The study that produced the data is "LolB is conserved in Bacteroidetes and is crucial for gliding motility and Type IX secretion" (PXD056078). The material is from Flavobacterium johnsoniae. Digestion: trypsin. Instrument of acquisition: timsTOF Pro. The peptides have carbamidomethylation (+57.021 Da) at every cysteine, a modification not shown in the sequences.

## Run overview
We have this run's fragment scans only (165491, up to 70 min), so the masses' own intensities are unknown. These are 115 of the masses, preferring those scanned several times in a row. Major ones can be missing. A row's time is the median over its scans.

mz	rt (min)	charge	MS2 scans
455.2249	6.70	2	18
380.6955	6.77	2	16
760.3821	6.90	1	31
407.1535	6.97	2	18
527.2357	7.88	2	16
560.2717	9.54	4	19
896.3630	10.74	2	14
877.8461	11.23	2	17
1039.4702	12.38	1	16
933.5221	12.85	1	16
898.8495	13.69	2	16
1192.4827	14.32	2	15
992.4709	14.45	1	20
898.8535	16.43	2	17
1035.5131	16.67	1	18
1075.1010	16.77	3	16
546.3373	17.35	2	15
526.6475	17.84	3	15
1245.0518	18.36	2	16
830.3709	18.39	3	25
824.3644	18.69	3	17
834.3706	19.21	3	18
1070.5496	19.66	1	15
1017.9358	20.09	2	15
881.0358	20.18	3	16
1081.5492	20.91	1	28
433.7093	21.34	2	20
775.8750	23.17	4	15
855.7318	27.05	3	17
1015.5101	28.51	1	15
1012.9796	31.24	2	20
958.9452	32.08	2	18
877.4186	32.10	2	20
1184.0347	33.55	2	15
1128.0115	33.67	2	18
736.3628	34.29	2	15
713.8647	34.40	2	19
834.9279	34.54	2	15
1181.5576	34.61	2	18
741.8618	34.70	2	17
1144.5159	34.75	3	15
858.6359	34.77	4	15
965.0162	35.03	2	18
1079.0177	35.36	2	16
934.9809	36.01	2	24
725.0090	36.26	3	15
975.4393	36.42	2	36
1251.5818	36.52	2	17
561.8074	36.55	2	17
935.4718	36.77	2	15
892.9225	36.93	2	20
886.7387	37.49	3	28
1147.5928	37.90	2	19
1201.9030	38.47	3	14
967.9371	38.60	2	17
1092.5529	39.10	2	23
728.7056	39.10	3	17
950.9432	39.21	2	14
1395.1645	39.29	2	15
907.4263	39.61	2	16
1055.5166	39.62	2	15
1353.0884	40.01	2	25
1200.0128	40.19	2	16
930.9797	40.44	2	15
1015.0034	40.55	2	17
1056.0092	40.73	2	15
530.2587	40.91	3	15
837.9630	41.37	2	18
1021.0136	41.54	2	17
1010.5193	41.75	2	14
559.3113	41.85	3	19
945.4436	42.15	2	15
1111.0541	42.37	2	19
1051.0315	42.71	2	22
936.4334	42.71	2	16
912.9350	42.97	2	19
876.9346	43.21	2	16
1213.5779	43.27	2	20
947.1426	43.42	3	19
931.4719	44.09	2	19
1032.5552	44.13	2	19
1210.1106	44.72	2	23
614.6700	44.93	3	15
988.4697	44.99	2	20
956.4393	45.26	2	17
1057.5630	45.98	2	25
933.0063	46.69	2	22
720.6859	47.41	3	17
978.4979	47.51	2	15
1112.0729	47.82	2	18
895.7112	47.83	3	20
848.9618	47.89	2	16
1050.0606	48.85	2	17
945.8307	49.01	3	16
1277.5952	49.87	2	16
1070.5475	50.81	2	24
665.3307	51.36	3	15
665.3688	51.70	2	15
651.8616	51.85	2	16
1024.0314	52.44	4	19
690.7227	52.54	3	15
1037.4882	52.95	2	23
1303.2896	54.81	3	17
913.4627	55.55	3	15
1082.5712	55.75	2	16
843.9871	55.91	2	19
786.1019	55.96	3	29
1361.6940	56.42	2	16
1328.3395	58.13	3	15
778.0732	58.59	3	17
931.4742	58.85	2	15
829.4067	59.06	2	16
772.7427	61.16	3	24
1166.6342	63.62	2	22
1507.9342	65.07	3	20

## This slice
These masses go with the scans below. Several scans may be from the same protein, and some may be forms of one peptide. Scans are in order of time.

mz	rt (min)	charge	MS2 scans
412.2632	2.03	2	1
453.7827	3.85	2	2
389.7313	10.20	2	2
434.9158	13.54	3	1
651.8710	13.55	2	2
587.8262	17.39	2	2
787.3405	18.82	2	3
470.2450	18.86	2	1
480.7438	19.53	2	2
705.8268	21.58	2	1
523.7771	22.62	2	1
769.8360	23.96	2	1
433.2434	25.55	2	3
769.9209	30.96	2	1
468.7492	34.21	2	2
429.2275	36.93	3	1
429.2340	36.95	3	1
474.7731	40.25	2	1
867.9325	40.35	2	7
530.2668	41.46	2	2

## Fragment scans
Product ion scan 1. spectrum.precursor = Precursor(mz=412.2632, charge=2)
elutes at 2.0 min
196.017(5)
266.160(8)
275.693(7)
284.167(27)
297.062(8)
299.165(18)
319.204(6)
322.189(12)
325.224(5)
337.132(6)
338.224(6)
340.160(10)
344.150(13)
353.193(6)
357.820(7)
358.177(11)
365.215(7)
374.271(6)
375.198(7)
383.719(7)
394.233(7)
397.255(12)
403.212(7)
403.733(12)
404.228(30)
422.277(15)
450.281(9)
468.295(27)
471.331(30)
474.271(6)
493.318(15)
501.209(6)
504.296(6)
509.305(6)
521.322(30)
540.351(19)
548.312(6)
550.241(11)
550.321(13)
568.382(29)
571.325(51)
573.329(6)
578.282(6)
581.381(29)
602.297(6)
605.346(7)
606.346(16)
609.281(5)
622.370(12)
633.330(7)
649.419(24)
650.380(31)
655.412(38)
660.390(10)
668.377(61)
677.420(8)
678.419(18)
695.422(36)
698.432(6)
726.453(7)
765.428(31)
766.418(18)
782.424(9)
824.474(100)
Candidates:
1. KNIAIHK [strong, 95%]
Source protein: Chromosome segregation protein (Fjoh_2587, A5FGQ3)
Assigned peaks:
* 266.16 = y_2-18
* 284.17 = y_2
* 338.22 = b_3-18
* 397.26 = y_3
* 450.28 = y_4-18
* 468.30 = y_4
* 540.35 = b_5
* 581.38 = y_5
* 649.42 = a_6
* 660.39 = b_6-17
* 677.42 = b_6
* 695.42 = y_6

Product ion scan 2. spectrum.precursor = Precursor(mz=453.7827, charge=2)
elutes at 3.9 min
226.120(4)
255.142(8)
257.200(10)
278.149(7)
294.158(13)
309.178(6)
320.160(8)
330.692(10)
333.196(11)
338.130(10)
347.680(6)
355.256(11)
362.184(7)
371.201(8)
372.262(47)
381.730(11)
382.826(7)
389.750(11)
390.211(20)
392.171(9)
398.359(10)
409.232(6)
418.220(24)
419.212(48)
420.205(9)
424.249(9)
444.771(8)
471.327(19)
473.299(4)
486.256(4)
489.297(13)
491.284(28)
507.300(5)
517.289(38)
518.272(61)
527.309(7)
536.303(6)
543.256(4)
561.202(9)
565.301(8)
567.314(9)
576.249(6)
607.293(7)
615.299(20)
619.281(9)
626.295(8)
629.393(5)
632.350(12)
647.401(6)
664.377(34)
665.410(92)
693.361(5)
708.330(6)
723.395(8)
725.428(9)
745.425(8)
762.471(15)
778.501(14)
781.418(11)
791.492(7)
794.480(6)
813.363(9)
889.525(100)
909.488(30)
Candidates:
1. QIGHVPKK [very strong, 99%]
Source protein: Chromosome segregation protein (Fjoh_2587, A5FGQ3)
Assigned peaks:
* 294.16 = GHV internal
* 372.26 = y_3
* 389.75 = y_7(2+)
* 418.22 = b_4-18
* 419.21 = b_4-17
* 444.77 = precursor-18(2+)
* 471.33 = y_4
* 517.29 = b_5-18
* 518.27 = b_5-17
* 632.35 = b_6
* 665.41 = y_6
* 778.50 = y_7

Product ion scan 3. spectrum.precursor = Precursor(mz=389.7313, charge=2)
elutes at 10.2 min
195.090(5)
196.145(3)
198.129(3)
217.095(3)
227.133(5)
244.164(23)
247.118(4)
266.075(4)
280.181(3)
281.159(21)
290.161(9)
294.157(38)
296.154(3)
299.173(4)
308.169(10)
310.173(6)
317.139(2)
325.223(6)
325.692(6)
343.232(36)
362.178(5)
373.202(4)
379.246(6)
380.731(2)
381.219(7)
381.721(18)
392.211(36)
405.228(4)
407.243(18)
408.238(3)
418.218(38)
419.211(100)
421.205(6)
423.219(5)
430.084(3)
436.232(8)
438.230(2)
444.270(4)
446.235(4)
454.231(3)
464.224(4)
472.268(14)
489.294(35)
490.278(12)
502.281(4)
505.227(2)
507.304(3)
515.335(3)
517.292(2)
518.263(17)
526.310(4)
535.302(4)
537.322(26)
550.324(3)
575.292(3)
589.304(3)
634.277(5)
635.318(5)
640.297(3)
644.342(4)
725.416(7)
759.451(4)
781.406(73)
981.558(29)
Candidates:
1. QIGHVPK [strong, 95%]
Source protein: Chromosome segregation protein (Fjoh_2587, A5FGQ3)
Assigned peaks:
* 195.09 = GH internal
* 244.16 = y_2
* 281.16 = b_3-18
* 294.16 = GHV internal
* 299.17 = b_3
* 308.17 = b_6-17(2+)
* 325.22 = y_3-18
* 343.23 = y_3
* 380.73 = precursor-18(2+)
* 381.22 = precursor-17(2+)
* 407.24 = IGHV internal
* 408.24 = a_4
* 418.22 = b_4-18
* 419.21 = b_4-17
* 436.23 = b_4
* 507.30 = a_5
* 517.29 = b_5-18
* 518.26 = b_5-17
* 535.30 = b_5
* 537.32 = y_5

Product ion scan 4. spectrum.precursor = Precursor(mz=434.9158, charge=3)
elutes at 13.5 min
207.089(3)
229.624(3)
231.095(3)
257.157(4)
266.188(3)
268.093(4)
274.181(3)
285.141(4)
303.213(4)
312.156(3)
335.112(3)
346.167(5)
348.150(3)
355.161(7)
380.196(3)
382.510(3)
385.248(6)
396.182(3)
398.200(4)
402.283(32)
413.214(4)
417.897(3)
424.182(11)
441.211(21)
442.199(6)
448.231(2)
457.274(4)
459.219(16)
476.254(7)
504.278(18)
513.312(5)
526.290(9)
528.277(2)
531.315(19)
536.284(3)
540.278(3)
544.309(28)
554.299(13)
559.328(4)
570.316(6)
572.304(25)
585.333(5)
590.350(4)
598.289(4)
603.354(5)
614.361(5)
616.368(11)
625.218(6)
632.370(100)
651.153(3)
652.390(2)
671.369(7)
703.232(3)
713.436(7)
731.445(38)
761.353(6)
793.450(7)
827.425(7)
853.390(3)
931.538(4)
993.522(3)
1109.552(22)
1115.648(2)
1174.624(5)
Candidates:
1. KENSIVTEVRK [very strong, 99%]
Source protein: Chromosome segregation protein (Fjoh_2587, A5FGQ3)
Assigned peaks:
* 231.10 = TE internal
* 257.16 = y_4-18(2+)
* 303.21 = y_2
* 355.16 = b_3-17
* 402.28 = y_3
* 441.21 = b_4-18
* 442.20 = b_4-17
* 457.27 = y_8-18(2+)
* 459.22 = b_4
* 513.31 = y_4-18
* 531.32 = y_4
* 544.31 = a_5
* 554.30 = b_5-18
* 570.32 = b_10-17(2+)
* 572.30 = b_5
* 614.36 = y_5-18
* 632.37 = y_5
* 671.37 = b_6
* 713.44 = y_6-18
* 731.45 = y_6
* 1174.62 = y_10

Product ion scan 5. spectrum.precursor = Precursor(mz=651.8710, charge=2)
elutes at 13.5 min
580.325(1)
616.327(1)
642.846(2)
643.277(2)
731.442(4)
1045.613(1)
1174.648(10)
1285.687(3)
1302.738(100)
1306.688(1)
Candidates:
1. KENSIVTEVRK [strong, 90%]
Source protein: Chromosome segregation protein (Fjoh_2587, A5FGQ3)
Assigned peaks:
* 731.44 = y_6
* 1045.61 = y_9
* 1174.65 = y_10
* 1302.74 = precursor

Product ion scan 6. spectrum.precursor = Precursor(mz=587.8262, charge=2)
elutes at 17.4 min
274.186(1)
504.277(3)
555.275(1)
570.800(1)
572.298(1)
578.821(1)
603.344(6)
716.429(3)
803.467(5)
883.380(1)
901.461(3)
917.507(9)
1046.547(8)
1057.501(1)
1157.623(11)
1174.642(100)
Against scan 4, the neutral mass is about 128.09 Da lighter. The peaks in common include that scan's b_5. Moved by the same mass: scan 4's y_5 to 504.28 (y_4 here), y_6 to 603.34 (y_5 here), y_10 to 1046.55 (y_9 here).
Candidates:
1. KENSIVTEVR [very strong, 99%]
Source protein: Chromosome segregation protein (Fjoh_2587, A5FGQ3)
Assigned peaks:
* 274.19 = y_2
* 504.28 = y_4
* 555.28 = b_5-17
* 572.30 = b_5
* 578.82 = precursor-18(2+)
* 603.34 = y_5
* 716.43 = y_6
* 803.47 = y_7
* 901.46 = b_8
* 917.51 = y_8
* 1046.55 = y_9
* 1174.64 = precursor

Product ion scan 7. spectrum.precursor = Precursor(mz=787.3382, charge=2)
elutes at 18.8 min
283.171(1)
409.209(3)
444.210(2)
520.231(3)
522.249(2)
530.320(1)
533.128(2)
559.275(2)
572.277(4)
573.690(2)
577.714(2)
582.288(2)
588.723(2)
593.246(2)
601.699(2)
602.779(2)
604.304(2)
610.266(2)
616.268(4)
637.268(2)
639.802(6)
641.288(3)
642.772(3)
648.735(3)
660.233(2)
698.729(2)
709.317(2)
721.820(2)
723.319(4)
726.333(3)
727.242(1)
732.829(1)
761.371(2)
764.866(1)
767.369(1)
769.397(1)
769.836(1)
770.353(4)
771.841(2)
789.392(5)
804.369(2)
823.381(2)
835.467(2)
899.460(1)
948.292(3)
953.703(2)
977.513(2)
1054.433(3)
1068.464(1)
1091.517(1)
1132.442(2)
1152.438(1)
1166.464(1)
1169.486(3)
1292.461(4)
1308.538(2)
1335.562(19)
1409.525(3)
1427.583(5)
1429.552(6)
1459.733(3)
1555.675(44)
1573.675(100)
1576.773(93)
Candidates:
1. EFKDACNHYFDK [strong, 90%]
Source protein: Chromosome segregation protein (Fjoh_2587, A5FGQ3)
Assigned peaks:
* 409.21 = y_3
* 520.23 = b_4
* 572.28 = y_4
* 709.32 = y_5
* 823.38 = y_6
* 1054.43 = y_8
* 1152.44 = y_9-17
* 1169.49 = y_9
* 1427.58 = b_11
* 1573.68 = precursor

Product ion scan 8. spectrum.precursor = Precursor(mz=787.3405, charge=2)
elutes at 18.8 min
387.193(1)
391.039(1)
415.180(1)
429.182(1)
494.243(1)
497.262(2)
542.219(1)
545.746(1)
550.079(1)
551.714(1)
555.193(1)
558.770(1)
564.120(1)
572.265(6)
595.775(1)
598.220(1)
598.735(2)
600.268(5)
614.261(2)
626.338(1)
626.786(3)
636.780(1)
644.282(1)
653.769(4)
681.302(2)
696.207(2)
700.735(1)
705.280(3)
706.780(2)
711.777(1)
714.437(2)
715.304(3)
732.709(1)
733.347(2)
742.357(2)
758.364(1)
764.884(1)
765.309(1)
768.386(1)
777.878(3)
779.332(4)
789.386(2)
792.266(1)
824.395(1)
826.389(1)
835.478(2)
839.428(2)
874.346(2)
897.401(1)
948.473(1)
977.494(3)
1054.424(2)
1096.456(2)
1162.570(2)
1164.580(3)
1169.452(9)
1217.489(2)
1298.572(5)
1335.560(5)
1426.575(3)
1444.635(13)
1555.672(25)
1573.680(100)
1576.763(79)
Candidates:
1. EFKDACNHYFDK [strong, 90%]
Source protein: Chromosome segregation protein (Fjoh_2587, A5FGQ3)
Assigned peaks:
* 572.27 = y_4
* 705.28 = b_11-18(2+)
* 1054.42 = y_8
* 1169.45 = y_9
* 1444.64 = y_11
* 1573.68 = precursor

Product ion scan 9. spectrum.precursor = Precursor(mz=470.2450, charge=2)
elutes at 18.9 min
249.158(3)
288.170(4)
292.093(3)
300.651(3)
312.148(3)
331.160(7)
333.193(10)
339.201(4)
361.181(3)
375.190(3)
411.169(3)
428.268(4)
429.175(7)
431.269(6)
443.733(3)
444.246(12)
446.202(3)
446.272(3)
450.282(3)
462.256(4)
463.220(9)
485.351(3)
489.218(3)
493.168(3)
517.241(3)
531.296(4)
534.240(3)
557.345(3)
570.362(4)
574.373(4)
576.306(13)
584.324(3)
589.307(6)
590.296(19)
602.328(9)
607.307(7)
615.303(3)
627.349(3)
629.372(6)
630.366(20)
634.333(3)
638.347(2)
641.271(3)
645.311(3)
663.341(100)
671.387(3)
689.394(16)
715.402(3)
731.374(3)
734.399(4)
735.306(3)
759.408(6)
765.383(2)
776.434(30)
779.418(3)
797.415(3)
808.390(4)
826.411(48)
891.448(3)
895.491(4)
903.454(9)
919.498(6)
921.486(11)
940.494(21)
Candidates:
1. YSDKIWK [strong, 85%]
Source protein: Chromosome segregation protein (Fjoh_2587, A5FGQ3)
Assigned peaks:
* 333.19 = y_2
* 428.27 = y_3-18
* 446.27 = y_3
* 557.35 = y_4-17
* 574.37 = y_4
* 589.31 = b_5-18
* 607.31 = b_5
* 671.39 = y_5-18
* 689.39 = y_5
* 759.41 = y_6-17
* 776.43 = y_6

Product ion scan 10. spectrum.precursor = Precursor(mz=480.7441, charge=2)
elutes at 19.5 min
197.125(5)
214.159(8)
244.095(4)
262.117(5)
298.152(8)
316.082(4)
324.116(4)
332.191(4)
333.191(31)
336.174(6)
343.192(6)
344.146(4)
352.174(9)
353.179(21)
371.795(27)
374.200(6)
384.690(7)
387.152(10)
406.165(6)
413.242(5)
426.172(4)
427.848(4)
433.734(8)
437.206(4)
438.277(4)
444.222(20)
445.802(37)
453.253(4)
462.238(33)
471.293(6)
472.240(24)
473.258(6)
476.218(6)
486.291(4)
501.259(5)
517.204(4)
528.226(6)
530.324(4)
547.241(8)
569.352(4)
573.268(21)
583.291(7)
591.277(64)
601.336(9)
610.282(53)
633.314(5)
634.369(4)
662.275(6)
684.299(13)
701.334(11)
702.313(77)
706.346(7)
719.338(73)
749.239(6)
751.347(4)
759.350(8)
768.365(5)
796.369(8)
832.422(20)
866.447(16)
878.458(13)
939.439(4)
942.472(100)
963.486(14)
Candidates:
1. QIQEEWK [very strong, 99%]
Source protein: Chromosome segregation protein (Fjoh_2587, A5FGQ3)
Assigned peaks:
* 214.16 = a_2
* 333.19 = y_2
* 353.18 = b_3-17
* 387.15 = QEE internal
* 444.22 = y_3-18
* 462.24 = y_3
* 573.27 = y_4-18
* 591.28 = y_4
* 610.28 = b_5-18
* 701.33 = y_5-18
* 702.31 = y_5-17
* 719.34 = y_5
* 796.37 = b_6-18
* 832.42 = y_6

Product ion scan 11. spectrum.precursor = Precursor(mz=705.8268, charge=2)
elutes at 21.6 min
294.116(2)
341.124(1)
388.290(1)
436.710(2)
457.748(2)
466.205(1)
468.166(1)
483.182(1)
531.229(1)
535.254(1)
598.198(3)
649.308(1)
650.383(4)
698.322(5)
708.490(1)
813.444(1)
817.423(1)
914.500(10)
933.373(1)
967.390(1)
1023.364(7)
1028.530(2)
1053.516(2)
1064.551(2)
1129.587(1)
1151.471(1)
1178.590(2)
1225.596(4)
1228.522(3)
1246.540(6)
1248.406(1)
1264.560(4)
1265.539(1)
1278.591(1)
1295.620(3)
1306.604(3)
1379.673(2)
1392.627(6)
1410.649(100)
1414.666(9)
Candidates:
1. DACNHYFDKLK [very strong, 99%]
Source protein: Chromosome segregation protein (Fjoh_2587, A5FGQ3)
Assigned peaks:
* 388.29 = y_3
* 598.20 = b_5
* 650.38 = y_5
* 813.44 = y_6
* 1023.36 = b_8
* 1064.55 = y_8
* 1151.47 = b_9
* 1246.54 = b_10-18
* 1264.56 = b_10
* 1278.59 = y_10-17
* 1295.62 = y_10
* 1410.65 = precursor

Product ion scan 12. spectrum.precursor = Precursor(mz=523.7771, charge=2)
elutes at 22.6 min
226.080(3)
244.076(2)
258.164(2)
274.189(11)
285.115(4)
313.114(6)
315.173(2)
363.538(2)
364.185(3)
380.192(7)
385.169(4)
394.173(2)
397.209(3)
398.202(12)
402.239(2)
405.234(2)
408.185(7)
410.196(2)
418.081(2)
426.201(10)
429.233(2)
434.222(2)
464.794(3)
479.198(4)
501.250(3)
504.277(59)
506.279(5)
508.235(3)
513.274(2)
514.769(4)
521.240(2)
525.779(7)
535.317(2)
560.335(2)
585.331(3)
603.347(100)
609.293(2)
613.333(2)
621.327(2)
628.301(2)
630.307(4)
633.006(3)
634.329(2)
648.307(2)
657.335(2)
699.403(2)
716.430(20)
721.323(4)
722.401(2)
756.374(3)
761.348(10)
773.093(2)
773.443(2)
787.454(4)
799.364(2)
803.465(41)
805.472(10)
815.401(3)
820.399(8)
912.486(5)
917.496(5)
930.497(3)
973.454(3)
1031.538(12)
Compared with scan 6, this peptide measures about 128.10 Da lighter. The peaks in common include that scan's y_2, y_4, y_5, y_6, y_7 and y_8.
Candidates:
1. ENSIVTEVR [very strong, 99%]
Source protein: Chromosome segregation protein (Fjoh_2587, A5FGQ3)
Assigned peaks:
* 226.08 = b_2-18
* 274.19 = y_2
* 313.11 = b_3-18
* 402.24 = y_7(2+)
* 426.20 = b_4-18
* 429.23 = VTEV internal
* 504.28 = y_4
* 514.77 = precursor-18(2+)
* 585.33 = y_5-18
* 603.35 = y_5
* 699.40 = y_6-17
* 716.43 = y_6
* 803.47 = y_7
* 917.50 = y_8

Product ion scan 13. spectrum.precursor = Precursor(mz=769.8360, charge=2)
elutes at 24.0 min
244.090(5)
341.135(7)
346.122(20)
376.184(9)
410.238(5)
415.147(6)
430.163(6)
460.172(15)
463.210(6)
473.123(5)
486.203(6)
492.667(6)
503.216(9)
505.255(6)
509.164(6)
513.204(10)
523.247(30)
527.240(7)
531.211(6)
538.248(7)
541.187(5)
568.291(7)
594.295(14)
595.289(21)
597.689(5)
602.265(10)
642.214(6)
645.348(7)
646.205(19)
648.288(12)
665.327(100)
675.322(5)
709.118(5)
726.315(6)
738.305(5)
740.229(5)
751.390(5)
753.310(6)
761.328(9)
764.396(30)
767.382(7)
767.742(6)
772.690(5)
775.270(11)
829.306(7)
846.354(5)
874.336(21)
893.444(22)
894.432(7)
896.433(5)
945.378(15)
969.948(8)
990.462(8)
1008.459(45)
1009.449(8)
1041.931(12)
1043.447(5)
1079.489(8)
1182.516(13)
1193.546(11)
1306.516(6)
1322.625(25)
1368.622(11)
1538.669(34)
Candidates:
1. SEENADEVAAFDNK [very strong, 99%]
Source protein: Chromosome segregation protein (Fjoh_2587, A5FGQ3)
Assigned peaks:
* 346.12 = b_3
* 376.18 = y_3
* 460.17 = b_4
* 513.20 = b_5-18
* 523.25 = y_4
* 531.21 = b_5
* 594.30 = y_5
* 648.29 = y_6-17
* 665.33 = y_6
* 726.32 = y_13(2+)
* 761.33 = precursor-17(2+)
* 764.40 = y_7
* 775.27 = b_7
* 874.34 = b_8
* 893.44 = y_8
* 945.38 = b_9
* 990.46 = y_9-18
* 1008.46 = y_9
* 1079.49 = y_10
* 1193.55 = y_11
* 1538.67 = precursor

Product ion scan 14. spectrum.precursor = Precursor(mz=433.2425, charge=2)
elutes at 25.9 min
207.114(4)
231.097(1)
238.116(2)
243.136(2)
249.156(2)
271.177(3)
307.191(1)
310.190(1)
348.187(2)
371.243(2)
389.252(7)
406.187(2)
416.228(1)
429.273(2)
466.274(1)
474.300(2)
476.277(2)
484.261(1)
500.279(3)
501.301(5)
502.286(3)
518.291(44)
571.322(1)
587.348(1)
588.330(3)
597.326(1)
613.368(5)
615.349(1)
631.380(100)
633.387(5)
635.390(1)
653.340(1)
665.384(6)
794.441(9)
Candidates:
1. AYLETLR [very strong, 99%]
Source protein: Chromosome segregation protein (Fjoh_2587, A5FGQ3)
Assigned peaks:
* 207.11 = a_2
* 231.10 = ET internal
* 243.14 = LE internal
* 271.18 = y_2-17
* 307.19 = y_5-18(2+)
* 348.19 = b_3
* 371.24 = y_3-18
* 389.25 = y_3
* 500.28 = y_4-18
* 518.29 = y_4
* 613.37 = y_5-18
* 631.38 = y_5
* 794.44 = y_6

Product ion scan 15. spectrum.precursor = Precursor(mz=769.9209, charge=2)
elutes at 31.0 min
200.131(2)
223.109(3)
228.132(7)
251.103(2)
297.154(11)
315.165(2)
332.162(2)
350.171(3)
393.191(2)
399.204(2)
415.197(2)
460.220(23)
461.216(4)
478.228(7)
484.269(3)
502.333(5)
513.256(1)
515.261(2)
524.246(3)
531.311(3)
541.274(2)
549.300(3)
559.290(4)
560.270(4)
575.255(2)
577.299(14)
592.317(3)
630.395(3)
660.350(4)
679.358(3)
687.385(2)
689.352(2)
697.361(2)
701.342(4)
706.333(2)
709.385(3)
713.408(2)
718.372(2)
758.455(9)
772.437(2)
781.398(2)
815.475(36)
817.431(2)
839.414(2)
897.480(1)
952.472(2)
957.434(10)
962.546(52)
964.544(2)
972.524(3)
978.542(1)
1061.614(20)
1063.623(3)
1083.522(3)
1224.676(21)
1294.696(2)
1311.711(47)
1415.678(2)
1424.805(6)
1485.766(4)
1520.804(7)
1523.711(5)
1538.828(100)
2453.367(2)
Candidates:
1. NISYVFGGAQNLKK [very strong, 99%]
Source protein: Polysaccharide biosynthesis protein (Fjoh_0345, A5FN40)
Assigned peaks:
* 223.11 = SY-28 internal
* 228.13 = b_2
* 251.10 = SY internal
* 297.15 = b_3-18
* 315.17 = b_3
* 332.16 = SYV-18 internal
* 350.17 = SYV internal
* 460.22 = b_4-18
* 478.23 = b_4
* 502.33 = y_4
* 531.31 = y_10(2+)
* 559.29 = b_5-18
* 560.27 = b_5-17
* 577.30 = b_5
* 630.40 = y_5
* 758.46 = y_7
* 781.40 = b_7
* 815.48 = y_8
* 962.55 = y_9
* 1061.61 = y_10
* 1224.68 = y_11
* 1311.71 = y_12
* 1424.81 = y_13
* 1538.83 = precursor

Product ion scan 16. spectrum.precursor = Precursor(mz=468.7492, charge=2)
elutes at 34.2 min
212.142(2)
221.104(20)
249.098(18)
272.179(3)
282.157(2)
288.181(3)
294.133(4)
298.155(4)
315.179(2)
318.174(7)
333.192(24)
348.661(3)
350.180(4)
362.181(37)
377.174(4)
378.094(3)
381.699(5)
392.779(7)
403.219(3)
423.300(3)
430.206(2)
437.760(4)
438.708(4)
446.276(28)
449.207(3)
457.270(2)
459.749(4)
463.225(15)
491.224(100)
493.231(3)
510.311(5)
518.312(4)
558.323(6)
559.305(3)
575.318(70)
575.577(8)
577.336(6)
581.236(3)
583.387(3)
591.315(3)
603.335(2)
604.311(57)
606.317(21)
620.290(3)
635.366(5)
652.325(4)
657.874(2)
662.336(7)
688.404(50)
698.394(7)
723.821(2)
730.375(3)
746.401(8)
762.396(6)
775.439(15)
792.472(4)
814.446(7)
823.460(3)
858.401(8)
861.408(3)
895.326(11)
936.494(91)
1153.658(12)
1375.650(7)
Candidates:
1. [-17.0265]-QHIEIWK [very strong, 98%]
Source protein: Chromosome segregation protein (Fjoh_2587, A5FGQ3)
Assigned peaks:
* 221.10 = a_2
* 249.10 = b_2
* 315.18 = y_2-18
* 333.19 = y_2
* 362.18 = b_3
* 446.28 = y_3
* 459.75 = precursor-18(2+)
* 491.22 = b_4
* 575.32 = y_4
* 604.31 = b_5
* 688.40 = y_5
* 936.49 = precursor

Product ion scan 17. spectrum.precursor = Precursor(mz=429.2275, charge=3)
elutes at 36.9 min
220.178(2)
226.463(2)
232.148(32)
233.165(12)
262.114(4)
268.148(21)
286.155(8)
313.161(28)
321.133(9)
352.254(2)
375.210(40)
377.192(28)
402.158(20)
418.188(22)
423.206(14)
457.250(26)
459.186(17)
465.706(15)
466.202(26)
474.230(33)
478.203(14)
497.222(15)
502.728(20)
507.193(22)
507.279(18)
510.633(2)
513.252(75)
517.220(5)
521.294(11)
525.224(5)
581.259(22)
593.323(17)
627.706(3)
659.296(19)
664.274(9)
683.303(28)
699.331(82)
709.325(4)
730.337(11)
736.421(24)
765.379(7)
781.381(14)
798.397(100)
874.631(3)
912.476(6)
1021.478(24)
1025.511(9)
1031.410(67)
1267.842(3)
Candidates:
1. LFNIVWHNSR [strong, 90%]
Source protein: Polysaccharide biosynthesis protein (Fjoh_0345, A5FN40)
Assigned peaks:
* 233.17 = a_2
* 513.25 = y_4
* 699.33 = y_5
* 781.38 = y_6-17
* 798.40 = y_6
* 1025.51 = y_8

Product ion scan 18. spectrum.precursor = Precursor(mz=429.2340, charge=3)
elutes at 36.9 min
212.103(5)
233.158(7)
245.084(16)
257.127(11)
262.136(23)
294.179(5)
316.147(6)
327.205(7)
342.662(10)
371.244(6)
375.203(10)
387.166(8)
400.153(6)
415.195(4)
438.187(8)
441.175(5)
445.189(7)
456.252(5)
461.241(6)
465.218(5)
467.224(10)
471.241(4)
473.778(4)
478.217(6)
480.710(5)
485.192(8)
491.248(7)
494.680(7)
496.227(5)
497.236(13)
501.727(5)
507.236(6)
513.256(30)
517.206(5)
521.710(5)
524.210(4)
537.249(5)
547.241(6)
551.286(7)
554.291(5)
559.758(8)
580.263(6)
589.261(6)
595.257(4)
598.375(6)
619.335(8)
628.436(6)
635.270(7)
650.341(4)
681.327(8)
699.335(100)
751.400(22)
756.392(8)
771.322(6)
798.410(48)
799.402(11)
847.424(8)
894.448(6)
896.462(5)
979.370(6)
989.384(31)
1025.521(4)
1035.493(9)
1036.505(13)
Same precursor as scan 17 and at about the same time. Recurring here: scan 17's y_4, y_5, y_6 and y_8.
Candidates:
1. LFNIVWHNSR [very strong, 99%]
Source protein: Polysaccharide biosynthesis protein (Fjoh_0345, A5FN40)
Assigned peaks:
* 257.13 = y_4(2+)
* 327.21 = NIV internal
* 375.20 = b_3
* 438.19 = WHN internal
* 456.25 = y_7(2+)
* 496.23 = y_4-17
* 513.26 = y_4
* 681.33 = y_5-18
* 699.34 = y_5
* 798.41 = y_6
* 894.45 = y_7-17
* 1025.52 = y_8

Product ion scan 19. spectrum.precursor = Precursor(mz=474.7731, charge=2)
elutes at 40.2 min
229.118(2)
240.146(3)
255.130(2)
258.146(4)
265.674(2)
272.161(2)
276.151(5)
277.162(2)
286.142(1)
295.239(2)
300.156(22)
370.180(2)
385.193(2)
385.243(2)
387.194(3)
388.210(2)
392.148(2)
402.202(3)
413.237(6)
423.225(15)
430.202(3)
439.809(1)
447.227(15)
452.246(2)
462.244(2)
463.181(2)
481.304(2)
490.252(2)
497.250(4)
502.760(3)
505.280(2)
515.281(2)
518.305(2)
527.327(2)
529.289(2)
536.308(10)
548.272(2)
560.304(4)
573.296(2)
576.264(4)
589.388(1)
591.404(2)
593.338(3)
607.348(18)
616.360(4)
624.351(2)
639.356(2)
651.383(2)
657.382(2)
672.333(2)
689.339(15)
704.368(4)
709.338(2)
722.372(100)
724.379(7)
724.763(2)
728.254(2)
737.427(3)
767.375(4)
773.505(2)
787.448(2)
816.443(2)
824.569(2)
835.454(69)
Candidates:
1. ILDALFEK [very strong, 99%]
Source protein: Chromosome segregation protein (Fjoh_2587, A5FGQ3)
Assigned peaks:
* 229.12 = LD internal
* 258.15 = y_2-18
* 276.15 = y_2
* 300.16 = LDA internal
* 385.24 = a_4
* 413.24 = b_4
* 423.23 = y_3
* 447.23 = DALF internal
* 518.31 = y_4-18
* 536.31 = y_4
* 607.35 = y_5
* 704.37 = y_6-18
* 722.37 = y_6
* 835.45 = y_7

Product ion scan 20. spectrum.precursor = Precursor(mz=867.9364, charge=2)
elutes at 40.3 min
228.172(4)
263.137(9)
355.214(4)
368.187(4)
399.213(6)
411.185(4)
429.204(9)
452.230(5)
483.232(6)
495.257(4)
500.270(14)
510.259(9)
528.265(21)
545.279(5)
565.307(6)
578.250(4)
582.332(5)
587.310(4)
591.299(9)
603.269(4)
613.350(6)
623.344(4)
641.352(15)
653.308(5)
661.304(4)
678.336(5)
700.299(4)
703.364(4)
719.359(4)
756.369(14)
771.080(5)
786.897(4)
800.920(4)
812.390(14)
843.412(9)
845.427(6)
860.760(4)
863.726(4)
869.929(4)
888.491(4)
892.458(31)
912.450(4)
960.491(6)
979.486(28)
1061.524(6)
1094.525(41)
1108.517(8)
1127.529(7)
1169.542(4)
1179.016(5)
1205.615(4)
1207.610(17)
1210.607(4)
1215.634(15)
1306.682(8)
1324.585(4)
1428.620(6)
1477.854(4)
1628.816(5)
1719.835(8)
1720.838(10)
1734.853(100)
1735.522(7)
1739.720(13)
Candidates:
1. EGLEVLDSPTEINYR [very strong, 99%]
Source protein: Polysaccharide biosynthesis protein (Fjoh_0345, A5FN40)
Assigned peaks:
* 411.19 = b_4-18
* 429.20 = b_4
* 452.23 = y_3
* 500.27 = a_5
* 510.26 = b_5-18
* 528.27 = b_5
* 565.31 = y_4
* 623.34 = b_6-18
* 641.35 = b_6
* 756.37 = b_7
* 843.41 = b_8
* 892.46 = y_7
* 979.49 = y_8
* 1094.53 = y_9
* 1207.61 = y_10
* 1306.68 = y_11
* 1734.85 = precursor

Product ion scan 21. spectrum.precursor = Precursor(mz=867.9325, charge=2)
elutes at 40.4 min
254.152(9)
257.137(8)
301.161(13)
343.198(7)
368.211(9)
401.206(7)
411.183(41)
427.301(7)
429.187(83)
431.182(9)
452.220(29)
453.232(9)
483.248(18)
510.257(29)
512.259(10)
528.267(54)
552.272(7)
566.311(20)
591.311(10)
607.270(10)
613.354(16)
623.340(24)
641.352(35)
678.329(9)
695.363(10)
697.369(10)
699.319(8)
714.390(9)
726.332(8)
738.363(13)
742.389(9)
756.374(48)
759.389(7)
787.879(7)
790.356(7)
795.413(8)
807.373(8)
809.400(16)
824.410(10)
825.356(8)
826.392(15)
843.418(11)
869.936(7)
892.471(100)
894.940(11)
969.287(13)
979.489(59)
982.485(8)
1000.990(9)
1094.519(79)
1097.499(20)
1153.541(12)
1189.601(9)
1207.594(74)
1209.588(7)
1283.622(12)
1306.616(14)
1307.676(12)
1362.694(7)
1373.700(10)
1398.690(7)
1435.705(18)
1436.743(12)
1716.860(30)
Same precursor as scan 20 and at about the same time. Shared peaks include scan 20's b_5, b_6, b_7, b_8, y_3, y_8, y_9 and y_10.
Candidates:
1. EGLEVLDSPTEINYR [very strong, 99%]
Source protein: Polysaccharide biosynthesis protein (Fjoh_0345, A5FN40)
Assigned peaks:
* 411.18 = b_4-18
* 452.22 = y_3
* 510.26 = b_5-18
* 528.27 = b_5
* 613.35 = a_6
* 623.34 = b_6-18
* 641.35 = b_6
* 738.36 = b_7-18
* 756.37 = b_7
* 795.41 = y_6
* 843.42 = b_8
* 979.49 = y_8
* 1094.52 = y_9
* 1189.60 = y_10-18
* 1207.59 = y_10
* 1283.62 = b_12
* 1435.71 = y_12

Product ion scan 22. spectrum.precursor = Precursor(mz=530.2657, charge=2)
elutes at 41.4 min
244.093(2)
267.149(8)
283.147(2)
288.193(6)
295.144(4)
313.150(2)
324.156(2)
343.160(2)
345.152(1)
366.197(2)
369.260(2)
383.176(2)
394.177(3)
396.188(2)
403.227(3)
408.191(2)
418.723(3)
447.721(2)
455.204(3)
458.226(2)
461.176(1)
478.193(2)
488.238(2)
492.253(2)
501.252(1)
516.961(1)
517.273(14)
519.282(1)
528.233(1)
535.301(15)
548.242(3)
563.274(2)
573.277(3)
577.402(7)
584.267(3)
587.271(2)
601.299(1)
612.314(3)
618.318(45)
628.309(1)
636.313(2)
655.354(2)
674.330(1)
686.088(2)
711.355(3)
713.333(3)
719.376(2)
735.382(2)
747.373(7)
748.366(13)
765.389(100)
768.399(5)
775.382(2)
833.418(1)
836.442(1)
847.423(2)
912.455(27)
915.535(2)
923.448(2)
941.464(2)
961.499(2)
Candidates:
1. FFFTNDLR [very strong, 99%]
Source protein: Polysaccharide biosynthesis protein (Fjoh_0345, A5FN40)
Assigned peaks:
* 267.15 = a_2
* 295.14 = b_2
* 343.16 = NDL internal
* 396.19 = FFT internal
* 403.23 = y_3
* 447.72 = y_7-18(2+)
* 478.19 = FTND internal
* 517.27 = y_4
* 601.30 = y_5-17
* 618.32 = y_5
* 747.37 = y_6-18
* 748.37 = y_6-17
* 765.39 = y_6
* 912.46 = y_7

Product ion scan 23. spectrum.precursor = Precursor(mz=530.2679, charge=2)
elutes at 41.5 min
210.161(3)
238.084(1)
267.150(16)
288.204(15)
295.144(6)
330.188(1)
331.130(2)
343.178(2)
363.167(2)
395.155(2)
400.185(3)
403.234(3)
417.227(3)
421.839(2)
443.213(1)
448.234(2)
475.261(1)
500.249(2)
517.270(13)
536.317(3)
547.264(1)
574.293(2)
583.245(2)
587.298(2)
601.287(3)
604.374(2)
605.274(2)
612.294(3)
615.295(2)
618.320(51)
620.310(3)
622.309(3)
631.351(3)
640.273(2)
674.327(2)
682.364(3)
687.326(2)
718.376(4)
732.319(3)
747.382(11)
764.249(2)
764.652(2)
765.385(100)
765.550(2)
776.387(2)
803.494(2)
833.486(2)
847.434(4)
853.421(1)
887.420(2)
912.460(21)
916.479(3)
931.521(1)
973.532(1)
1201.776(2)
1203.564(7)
The same precursor as scan 22 and at about the same time. The peaks in common include that scan's b_2, y_3, y_4, y_5, y_6 and y_7.
Candidates:
1. FFFTNDLR [very strong, 99%]
Source protein: Polysaccharide biosynthesis protein (Fjoh_0345, A5FN40)
Assigned peaks:
* 267.15 = a_2
* 288.20 = y_2
* 295.14 = b_2
* 363.17 = FTN internal
* 403.23 = y_3
* 500.25 = y_4-17
* 517.27 = y_4
* 601.29 = y_5-17
* 618.32 = y_5
* 640.27 = b_5-17
* 747.38 = y_6-18
* 765.39 = y_6
* 912.46 = y_7

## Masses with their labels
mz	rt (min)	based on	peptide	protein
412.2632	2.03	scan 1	KNIAIHK	Chromosome segregation protein (A5FGQ3)
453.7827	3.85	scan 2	QIGHVPKK	Chromosome segregation protein (A5FGQ3)
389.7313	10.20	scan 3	QIGHVPK	Chromosome segregation protein (A5FGQ3)
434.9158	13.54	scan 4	KENSIVTEVRK	Chromosome segregation protein (A5FGQ3)
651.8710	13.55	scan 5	KENSIVTEVRK	Chromosome segregation protein (A5FGQ3)
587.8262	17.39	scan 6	KENSIVTEVR	Chromosome segregation protein (A5FGQ3)
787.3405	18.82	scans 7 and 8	EFKDACNHYFDK	Chromosome segregation protein (A5FGQ3)
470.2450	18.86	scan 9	YSDKIWK	Chromosome segregation protein (A5FGQ3)
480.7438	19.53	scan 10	QIQEEWK	Chromosome segregation protein (A5FGQ3)
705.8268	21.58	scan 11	DACNHYFDKLK	Chromosome segregation protein (A5FGQ3)
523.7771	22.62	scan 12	ENSIVTEVR	Chromosome segregation protein (A5FGQ3)
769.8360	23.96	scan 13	SEENADEVAAFDNK	Chromosome segregation protein (A5FGQ3)
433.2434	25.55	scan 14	AYLETLR	Chromosome segregation protein (A5FGQ3)
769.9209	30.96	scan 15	NISYVFGGAQNLKK	Polysaccharide biosynthesis protein (A5FN40)
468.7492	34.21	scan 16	[-17.0265]-QHIEIWK	Chromosome segregation protein (A5FGQ3)
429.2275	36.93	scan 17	LFNIVWHNSR	Polysaccharide biosynthesis protein (A5FN40)
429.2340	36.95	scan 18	LFNIVWHNSR	Polysaccharide biosynthesis protein (A5FN40)
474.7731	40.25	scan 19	ILDALFEK	Chromosome segregation protein (A5FGQ3)
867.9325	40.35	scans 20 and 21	EGLEVLDSPTEINYR	Polysaccharide biosynthesis protein (A5FN40)
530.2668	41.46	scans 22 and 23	FFFTNDLR	Polysaccharide biosynthesis protein (A5FN40)

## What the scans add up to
- Scans 1, 2, 3, 4, 5, 6, 7, 8, 9, 10, 11, 12, 13, 14, 16 and 19: 14 peptides of Chromosome segregation protein (Fjoh_2587, A5FGQ3). These scans cover residues 450-485, 489-502, 504-510, 527-533, 552-559 and 624-640 of its 659 residues.
- Scans 15, 17, 18, 20, 21, 22 and 23: 4 peptides of Polysaccharide biosynthesis protein (Fjoh_0345, A5FN40). These scans cover residues 65-93, 217-224 and 240-249 of its 468 residues.